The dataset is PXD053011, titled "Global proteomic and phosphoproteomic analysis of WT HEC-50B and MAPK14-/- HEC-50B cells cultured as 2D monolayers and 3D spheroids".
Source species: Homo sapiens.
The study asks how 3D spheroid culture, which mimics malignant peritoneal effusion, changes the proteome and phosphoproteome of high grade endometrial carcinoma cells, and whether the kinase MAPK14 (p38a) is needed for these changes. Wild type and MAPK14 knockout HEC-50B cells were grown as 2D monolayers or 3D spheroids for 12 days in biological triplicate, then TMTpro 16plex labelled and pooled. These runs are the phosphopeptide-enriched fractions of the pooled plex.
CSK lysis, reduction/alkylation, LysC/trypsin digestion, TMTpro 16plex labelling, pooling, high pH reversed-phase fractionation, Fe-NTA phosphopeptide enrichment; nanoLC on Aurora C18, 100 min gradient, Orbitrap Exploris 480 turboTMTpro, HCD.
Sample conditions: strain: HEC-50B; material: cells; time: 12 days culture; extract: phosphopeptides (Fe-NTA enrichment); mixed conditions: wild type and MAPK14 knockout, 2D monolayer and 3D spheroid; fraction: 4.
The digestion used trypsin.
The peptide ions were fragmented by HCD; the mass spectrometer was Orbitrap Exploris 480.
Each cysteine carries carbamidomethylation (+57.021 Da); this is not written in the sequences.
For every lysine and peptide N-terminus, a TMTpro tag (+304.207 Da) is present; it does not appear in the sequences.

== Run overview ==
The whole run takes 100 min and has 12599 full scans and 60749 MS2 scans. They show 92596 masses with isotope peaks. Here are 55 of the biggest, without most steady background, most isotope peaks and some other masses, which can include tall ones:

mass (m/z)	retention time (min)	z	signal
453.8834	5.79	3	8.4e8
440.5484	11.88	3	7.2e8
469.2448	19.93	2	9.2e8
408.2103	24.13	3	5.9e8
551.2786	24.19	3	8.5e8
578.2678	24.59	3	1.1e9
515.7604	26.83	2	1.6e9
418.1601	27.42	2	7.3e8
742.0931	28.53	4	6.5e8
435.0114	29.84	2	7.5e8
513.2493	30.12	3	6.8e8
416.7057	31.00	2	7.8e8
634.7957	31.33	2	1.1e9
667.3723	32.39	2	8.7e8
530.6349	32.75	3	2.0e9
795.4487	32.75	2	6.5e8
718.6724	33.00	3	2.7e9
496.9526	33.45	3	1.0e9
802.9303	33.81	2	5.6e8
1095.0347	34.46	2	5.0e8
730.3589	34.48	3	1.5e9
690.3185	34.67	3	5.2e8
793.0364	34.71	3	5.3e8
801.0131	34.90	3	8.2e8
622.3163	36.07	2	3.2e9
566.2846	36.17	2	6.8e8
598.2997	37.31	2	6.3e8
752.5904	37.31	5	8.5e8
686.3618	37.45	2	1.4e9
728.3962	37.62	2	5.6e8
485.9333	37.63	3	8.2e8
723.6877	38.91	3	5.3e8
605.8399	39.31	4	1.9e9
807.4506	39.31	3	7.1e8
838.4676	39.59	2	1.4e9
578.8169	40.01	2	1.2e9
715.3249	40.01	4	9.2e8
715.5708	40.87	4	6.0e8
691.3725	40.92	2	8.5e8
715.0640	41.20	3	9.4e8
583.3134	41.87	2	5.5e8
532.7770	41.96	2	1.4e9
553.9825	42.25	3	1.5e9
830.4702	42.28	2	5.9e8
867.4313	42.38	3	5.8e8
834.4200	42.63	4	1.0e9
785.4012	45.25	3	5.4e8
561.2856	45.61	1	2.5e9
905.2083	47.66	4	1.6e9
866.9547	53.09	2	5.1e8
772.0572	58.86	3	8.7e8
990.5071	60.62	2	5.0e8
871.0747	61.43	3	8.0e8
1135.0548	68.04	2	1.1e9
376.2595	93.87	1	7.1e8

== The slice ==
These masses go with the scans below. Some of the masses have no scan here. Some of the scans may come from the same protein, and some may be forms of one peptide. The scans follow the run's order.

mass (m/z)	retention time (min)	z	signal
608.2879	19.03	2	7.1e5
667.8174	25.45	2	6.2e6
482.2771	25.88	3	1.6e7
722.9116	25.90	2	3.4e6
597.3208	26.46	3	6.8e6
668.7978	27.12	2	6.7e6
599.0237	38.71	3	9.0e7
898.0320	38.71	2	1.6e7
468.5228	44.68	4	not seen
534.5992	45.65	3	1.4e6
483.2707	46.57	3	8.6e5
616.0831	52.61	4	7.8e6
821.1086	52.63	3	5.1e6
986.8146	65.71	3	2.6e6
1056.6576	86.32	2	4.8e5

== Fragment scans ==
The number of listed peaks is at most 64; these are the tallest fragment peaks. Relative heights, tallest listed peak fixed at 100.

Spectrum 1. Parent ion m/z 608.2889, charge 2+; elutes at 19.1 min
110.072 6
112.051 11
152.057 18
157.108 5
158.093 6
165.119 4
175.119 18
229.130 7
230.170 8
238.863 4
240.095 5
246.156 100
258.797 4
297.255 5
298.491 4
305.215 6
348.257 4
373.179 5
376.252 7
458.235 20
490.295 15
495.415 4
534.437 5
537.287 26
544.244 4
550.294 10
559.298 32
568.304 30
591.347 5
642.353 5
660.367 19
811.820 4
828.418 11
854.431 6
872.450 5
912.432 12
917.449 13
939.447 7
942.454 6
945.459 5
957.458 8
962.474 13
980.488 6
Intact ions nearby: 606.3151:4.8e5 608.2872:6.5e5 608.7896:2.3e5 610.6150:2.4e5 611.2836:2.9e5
Best match: ANTS(ph)PDAR
Conf.: very strong, 98%
From: Ewing's tumor-associated antigen 1 (ETAA1, Q9NY74)
Labelled peaks:
175.119	y1
246.156	y2
458.235	y4
376.252	b1
490.295	b2
591.347	b3
157.108	y1-18
158.093	y1-17
229.130	y2-17
660.367	b4-98
872.450	b6-98
348.257	a1
559.298	parent-98^2+
305.215	intact tag

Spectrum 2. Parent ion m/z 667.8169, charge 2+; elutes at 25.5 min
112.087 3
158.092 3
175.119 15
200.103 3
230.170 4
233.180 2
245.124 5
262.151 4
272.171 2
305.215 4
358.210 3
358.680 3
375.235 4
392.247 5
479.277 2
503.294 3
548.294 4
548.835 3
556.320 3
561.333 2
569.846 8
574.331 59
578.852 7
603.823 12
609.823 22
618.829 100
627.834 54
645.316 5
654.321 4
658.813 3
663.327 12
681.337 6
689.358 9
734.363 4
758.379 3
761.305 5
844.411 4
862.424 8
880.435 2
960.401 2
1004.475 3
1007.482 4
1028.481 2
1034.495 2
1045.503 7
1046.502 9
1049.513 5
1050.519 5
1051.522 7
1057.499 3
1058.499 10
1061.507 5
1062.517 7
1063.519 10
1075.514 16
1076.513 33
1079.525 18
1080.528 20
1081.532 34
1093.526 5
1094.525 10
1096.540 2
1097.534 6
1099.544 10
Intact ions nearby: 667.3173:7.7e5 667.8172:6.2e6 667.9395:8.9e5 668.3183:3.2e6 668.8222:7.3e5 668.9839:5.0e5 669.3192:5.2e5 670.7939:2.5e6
Best match: SSS(ph)DAQLSR
Conf.: very strong, 98%
From: TBC1 domain family member 22B (TBC1D22B, Q9NU19)
Labelled peaks:
175.119	y1
262.151	y2
375.235	y3
503.294	y4
574.331	y5
689.358	y6
392.247	b1
479.277	b2
761.305	b4
960.401	b6
158.092	y1-17
245.124	y2-17
358.210	y3-17
556.320	y5-18
758.379	y7-98
548.294	b3-98
663.327	b4-98
734.363	b5-98
862.424	b6-98
618.829	parent-98^2+
658.813	parent-18^2+
200.103	internal AQ
112.087	imm R-17
305.215	intact tag

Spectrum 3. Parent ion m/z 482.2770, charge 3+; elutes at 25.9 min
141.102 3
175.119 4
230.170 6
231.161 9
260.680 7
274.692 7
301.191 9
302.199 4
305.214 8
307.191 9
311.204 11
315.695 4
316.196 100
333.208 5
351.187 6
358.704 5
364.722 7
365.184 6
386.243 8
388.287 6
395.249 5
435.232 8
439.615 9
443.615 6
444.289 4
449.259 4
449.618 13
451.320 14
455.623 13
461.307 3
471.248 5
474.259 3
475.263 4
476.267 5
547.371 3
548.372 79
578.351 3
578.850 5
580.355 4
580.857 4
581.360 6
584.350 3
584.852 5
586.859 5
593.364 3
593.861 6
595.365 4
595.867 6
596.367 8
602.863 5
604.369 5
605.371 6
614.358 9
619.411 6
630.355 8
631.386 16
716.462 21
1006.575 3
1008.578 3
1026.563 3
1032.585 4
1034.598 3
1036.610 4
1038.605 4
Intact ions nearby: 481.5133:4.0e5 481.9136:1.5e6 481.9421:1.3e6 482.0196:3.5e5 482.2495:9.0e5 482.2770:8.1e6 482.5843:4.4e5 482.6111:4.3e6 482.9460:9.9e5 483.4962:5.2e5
Best match: RST(ph)PAPK
Conf.: strong, 85%
Close rivals: RS(ph)TPAPK (very weak, 10%)
These differ only in where the modification sits.
From: E3 ubiquitin-protein ligase UBR5 (UBR5, O95071)
Labelled peaks, taking the likeliest candidate:
451.320	y1
548.372	y2
274.692	y2^2+
619.411	y3
716.462	y4
231.161	b1^2+
365.184	b3^2+
631.386	b3-98
316.196	b3-98^2+
364.722	b4-98^2+
449.618	parent-98^3+
305.214	intact tag

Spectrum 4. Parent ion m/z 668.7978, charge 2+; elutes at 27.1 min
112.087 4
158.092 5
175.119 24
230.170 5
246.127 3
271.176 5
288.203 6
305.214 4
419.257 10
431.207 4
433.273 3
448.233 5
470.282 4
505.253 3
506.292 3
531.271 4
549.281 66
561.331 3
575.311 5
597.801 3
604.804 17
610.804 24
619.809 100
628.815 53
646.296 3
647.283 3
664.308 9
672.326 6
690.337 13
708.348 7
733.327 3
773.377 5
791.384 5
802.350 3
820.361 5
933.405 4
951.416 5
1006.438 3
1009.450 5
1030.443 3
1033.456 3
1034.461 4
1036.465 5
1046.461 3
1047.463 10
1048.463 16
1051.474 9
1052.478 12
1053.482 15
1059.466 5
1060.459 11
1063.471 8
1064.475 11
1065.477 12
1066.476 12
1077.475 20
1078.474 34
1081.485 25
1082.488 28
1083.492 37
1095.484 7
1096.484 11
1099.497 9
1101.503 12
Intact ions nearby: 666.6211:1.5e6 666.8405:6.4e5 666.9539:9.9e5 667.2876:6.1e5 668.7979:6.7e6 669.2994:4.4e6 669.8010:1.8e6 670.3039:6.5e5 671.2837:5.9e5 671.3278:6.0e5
Best match: NSS(ph)DTCLR
Conf.: strong, 95%
From: TBC1 domain family member 22B (TBC1D22B, Q9NU19)
Labelled peaks:
175.119	y1
288.203	y2
448.233	y3
549.281	y4
664.308	y5
419.257	b1
506.292	b2
158.092	y1-17
271.176	y2-17
431.207	y3-17
531.271	y4-18
646.296	y5-18
647.283	y5-17
733.327	y6-98
820.361	y7-98
575.311	b3-98
690.337	b4-98
791.384	b5-98
951.416	b6-98
619.809	parent-98^2+
112.087	imm R-17
305.214	intact tag

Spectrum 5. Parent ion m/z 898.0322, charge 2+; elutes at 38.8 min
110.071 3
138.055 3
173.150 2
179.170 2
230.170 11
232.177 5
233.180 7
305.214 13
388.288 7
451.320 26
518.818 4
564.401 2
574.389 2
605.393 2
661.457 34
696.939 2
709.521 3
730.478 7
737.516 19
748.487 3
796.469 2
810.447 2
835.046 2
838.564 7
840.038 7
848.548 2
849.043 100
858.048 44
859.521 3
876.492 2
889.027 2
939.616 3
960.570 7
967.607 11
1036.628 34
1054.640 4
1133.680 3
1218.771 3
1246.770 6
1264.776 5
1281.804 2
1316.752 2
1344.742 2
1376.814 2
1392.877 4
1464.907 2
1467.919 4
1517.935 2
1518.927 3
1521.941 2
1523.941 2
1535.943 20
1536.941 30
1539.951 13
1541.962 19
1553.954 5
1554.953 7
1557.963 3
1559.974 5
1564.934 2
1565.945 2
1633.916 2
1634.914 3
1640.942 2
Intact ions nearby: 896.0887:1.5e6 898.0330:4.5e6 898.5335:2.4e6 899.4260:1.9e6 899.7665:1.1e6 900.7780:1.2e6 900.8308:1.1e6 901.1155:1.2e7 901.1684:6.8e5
Best match: KTES(ph)PIK
Conf.: very strong, 99%
From: ATPase MORC2 (MORC2, Q9Y6X9)
Labelled peaks:
451.320	y1
564.401	y2
661.457	y3
737.516	b1
838.564	b2
967.607	b3
1344.742	b6
730.478	y4-98
810.447	y4-18
859.521	y5-98
960.570	y6-98
1036.628	b4-98
518.818	b4-98^2+
1133.680	b5-98
1246.770	b6-98
709.521	a1
939.616	a3
1316.752	a6
849.043	parent-98^2+
889.027	parent-18^2+
305.214	intact tag

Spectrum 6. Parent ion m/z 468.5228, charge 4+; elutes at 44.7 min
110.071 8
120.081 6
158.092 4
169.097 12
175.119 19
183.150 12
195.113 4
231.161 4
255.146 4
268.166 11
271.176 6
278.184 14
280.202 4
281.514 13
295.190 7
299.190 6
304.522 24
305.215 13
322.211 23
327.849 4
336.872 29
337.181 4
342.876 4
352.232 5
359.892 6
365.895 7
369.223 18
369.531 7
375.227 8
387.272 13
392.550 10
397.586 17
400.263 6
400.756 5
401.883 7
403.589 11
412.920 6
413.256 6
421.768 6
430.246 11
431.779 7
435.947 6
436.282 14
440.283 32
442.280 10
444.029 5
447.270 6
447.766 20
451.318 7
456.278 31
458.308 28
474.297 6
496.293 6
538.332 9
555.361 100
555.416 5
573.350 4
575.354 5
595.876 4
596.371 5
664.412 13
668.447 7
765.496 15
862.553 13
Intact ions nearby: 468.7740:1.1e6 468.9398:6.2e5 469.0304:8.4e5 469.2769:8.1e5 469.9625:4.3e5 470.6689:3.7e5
Best match: QRPRS(ph)PPLPAVIR
Conf.: very strong, 98%
From: ATPase MORC2 (MORC2, Q9Y6X9)
Labelled peaks:
175.119	y1
387.272	y3
458.308	y4
555.361	y5
278.184	y5^2+
668.447	y6
765.496	y7
862.553	y8
431.779	y8^2+
295.190	b2^2+
421.768	b4^2+
281.514	b4^3+
337.181	b5^3+
369.531	b6^3+
401.883	b7^3+
158.092	y1-17
271.176	y2-17
538.332	y5-17
413.256	b4-17^2+
456.278	b5-98^2+
444.029	parent-98^4+
169.097	internal PA
195.113	internal PP
268.166	internal PAV
575.354	internal PPLPAV
305.215	intact tag

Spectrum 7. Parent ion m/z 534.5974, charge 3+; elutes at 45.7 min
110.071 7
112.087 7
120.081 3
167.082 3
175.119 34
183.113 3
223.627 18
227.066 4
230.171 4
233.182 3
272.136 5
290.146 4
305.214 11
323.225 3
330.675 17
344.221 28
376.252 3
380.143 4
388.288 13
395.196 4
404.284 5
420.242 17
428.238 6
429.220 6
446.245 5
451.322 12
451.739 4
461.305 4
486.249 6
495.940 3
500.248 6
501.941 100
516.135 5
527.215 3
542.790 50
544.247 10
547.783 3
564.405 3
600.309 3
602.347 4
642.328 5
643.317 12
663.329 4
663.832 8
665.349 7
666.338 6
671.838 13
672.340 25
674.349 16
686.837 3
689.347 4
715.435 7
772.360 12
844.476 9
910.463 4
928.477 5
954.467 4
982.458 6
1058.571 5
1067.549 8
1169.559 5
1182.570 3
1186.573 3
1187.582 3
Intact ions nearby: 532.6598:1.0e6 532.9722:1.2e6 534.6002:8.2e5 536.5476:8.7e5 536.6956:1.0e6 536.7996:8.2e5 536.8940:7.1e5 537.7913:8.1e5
Best match: DLS(ph)LEVDRDR
Conf.: strong, 90%
From: E3 ubiquitin-protein ligase UBR5 (UBR5, O95071)
Labelled peaks:
175.119	y1
290.146	y2
446.245	y3
223.627	y3^2+
330.675	y5^2+
395.196	y6^2+
451.739	y7^2+
420.242	b1
272.136	y2-18
428.238	y3-18
429.220	y3-17
544.247	y4-17
642.328	y5-18
643.317	y5-17
772.360	y6-17
486.249	y8-98^2+
542.790	y9-98^2+
602.347	b3-98
715.435	b4-98
844.476	b5-98
1058.571	b7-98
665.349	b9-98^2+
501.941	parent-98^3+
500.248	internal EVDR
112.087	imm R-17
305.214	intact tag

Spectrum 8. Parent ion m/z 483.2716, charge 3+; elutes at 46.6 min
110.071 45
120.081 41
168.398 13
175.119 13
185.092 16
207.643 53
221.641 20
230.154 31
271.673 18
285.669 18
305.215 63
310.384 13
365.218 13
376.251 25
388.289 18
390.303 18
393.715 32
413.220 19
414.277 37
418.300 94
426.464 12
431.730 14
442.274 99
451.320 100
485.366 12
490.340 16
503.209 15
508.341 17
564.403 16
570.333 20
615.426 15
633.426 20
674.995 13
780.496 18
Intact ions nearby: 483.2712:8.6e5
Best match: not identified

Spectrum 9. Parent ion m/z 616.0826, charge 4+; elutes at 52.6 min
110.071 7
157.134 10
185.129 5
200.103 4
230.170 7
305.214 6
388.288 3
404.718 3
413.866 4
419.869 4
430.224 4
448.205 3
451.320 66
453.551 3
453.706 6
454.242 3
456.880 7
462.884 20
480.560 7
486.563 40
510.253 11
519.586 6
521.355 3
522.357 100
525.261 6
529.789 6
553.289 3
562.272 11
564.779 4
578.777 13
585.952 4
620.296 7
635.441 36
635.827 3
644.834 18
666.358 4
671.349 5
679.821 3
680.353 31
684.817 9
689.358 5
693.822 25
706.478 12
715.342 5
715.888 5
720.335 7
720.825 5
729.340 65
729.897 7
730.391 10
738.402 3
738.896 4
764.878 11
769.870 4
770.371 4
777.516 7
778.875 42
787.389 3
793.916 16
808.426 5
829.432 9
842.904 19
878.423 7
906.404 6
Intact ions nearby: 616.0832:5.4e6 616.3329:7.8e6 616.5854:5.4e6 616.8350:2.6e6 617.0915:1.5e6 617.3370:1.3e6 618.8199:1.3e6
Best match: YRS(ph)DIHTEAVQAALAK
Conf.: very strong, 99%
From: Disco-interacting protein 2 homolog B (DIP2B, Q9P265)
Labelled peaks:
451.320	y1
522.357	y2
635.441	y3
706.478	y4
777.516	y5
906.404	b4
453.706	b4^2+
510.253	b5^2+
578.777	b6^2+
419.869	b7^3+
693.822	b8^2+
462.884	b8^3+
729.340	b9^2+
486.563	b9^3+
778.875	b10^2+
519.586	b10^3+
842.904	b11^2+
562.272	b11^3+
878.423	b12^2+
585.952	b12^3+
808.426	b4-98
404.718	b4-98^2+
529.789	b6-98^2+
620.296	b7-18^2+
644.834	b8-98^2+
684.817	b8-18^2+
680.353	b9-98^2+
720.335	b9-18^2+
720.825	b9-17^2+
769.870	b10-18^2+
793.916	b11-98^2+
829.432	b12-98^2+
157.134	internal AL-28
185.129	internal AL
200.103	internal QA
110.071	imm H
305.214	intact tag
770.371	b10-18^2+ M+1

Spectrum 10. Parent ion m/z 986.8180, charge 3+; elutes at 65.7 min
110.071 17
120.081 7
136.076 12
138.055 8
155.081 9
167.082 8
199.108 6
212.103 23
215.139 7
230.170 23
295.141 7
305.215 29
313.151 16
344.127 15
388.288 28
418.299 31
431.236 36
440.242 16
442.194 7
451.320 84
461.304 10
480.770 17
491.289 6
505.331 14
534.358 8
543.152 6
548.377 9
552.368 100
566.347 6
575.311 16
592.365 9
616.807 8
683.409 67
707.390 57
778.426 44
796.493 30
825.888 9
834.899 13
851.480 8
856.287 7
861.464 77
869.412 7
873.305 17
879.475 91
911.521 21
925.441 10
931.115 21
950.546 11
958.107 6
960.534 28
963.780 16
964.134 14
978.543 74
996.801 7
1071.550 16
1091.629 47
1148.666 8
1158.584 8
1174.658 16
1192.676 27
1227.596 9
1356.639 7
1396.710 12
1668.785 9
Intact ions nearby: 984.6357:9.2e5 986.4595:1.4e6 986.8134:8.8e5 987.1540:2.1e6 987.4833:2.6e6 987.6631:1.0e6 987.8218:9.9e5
Best match: LSSDATVLTPNTES(ph)SCDLMTK
Conf.: moderate, 80%
Close rivals: LSSDATVLTPNT(ph)ESSCDLMTK (very weak, 10%); LSSDATVLTPNTESS(ph)CDLMTK (very weak, 5%)
These differ only in where the modification sits.
From: AP-1 complex-associated regulatory protein (AP1AR, Q63HQ0)
Labelled peaks, taking the likeliest candidate:
451.320	y1
552.368	y2
683.409	y3
796.493	y4
911.521	y5
1071.550	y6
1158.584	y7
418.299	b1
505.331	b2
592.365	b3
707.390	b4
778.426	b5
879.475	b6
978.543	b7
1091.629	b8
1192.676	b9
534.358	y2-18
1227.596	y8-98
1356.639	y9-98
1668.785	y12-98
834.899	y12-98^2+
861.464	b6-18
960.534	b7-18
1174.658	b9-18
851.480	a6
950.546	a7
199.108	internal TP
212.103	internal PN
215.139	internal LT
295.141	internal TPN-18
313.151	internal TPN
442.194	internal PNTE
305.215	intact tag

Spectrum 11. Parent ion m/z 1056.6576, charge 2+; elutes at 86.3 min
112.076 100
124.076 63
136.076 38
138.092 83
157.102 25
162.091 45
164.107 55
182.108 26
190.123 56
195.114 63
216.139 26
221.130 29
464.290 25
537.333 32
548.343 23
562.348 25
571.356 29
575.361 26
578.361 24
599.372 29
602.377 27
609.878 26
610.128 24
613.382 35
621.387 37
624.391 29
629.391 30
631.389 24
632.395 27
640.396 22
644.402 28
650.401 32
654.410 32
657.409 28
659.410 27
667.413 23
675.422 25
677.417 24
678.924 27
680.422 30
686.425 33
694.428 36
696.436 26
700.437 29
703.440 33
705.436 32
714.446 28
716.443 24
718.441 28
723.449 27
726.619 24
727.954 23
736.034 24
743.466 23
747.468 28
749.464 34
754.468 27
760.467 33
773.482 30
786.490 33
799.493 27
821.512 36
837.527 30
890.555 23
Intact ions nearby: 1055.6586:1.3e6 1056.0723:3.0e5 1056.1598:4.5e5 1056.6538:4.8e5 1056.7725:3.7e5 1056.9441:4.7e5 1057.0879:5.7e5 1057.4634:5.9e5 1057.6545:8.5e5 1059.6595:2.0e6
Best match: unassigned

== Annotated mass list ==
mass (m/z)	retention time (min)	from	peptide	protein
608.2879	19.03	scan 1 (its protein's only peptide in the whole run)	ANTS(ph)PDAR	ETAA1 (rests on one peptide)
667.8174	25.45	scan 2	SSS(ph)DAQLSR	TBC1D22B
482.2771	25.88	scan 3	RST(ph)PAPK (site uncertain)	UBR5
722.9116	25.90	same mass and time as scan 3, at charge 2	RST(ph)PAPK (site uncertain)	UBR5
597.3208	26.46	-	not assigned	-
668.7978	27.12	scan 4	NSS(ph)DTCLR	TBC1D22B
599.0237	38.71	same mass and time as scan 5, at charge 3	KTES(ph)PIK	MORC2
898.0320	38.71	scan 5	KTES(ph)PIK	MORC2
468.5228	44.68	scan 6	QRPRS(ph)PPLPAVIR	MORC2
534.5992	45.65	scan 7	DLS(ph)LEVDRDR	UBR5
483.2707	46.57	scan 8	not assigned	-
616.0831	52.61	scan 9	YRS(ph)DIHTEAVQAALAK	DIP2B
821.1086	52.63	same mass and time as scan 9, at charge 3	YRS(ph)DIHTEAVQAALAK	DIP2B
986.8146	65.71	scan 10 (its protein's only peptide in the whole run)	LSSDATVLTPNTES(ph)SCDLMTK (site uncertain)	AP1AR (rests on one peptide)
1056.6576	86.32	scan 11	not assigned	-

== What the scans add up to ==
- Scans 2 and 4: 2 peptides of TBC1 domain family member 22B (TBC1D22B, Q9NU19). These scans cover residues 130-146 of its 505 residues.
- Scans 3 and 7: 2 peptides of E3 ubiquitin-protein ligase UBR5 (UBR5, O95071). These scans cover residues 635-641 and 2239-2248 of its 2799 residues.
- Scans 5 and 6: 2 peptides of ATPase MORC2 (MORC2, Q9Y6X9). These scans cover residues 611-623 and 722-728 of its 1032 residues.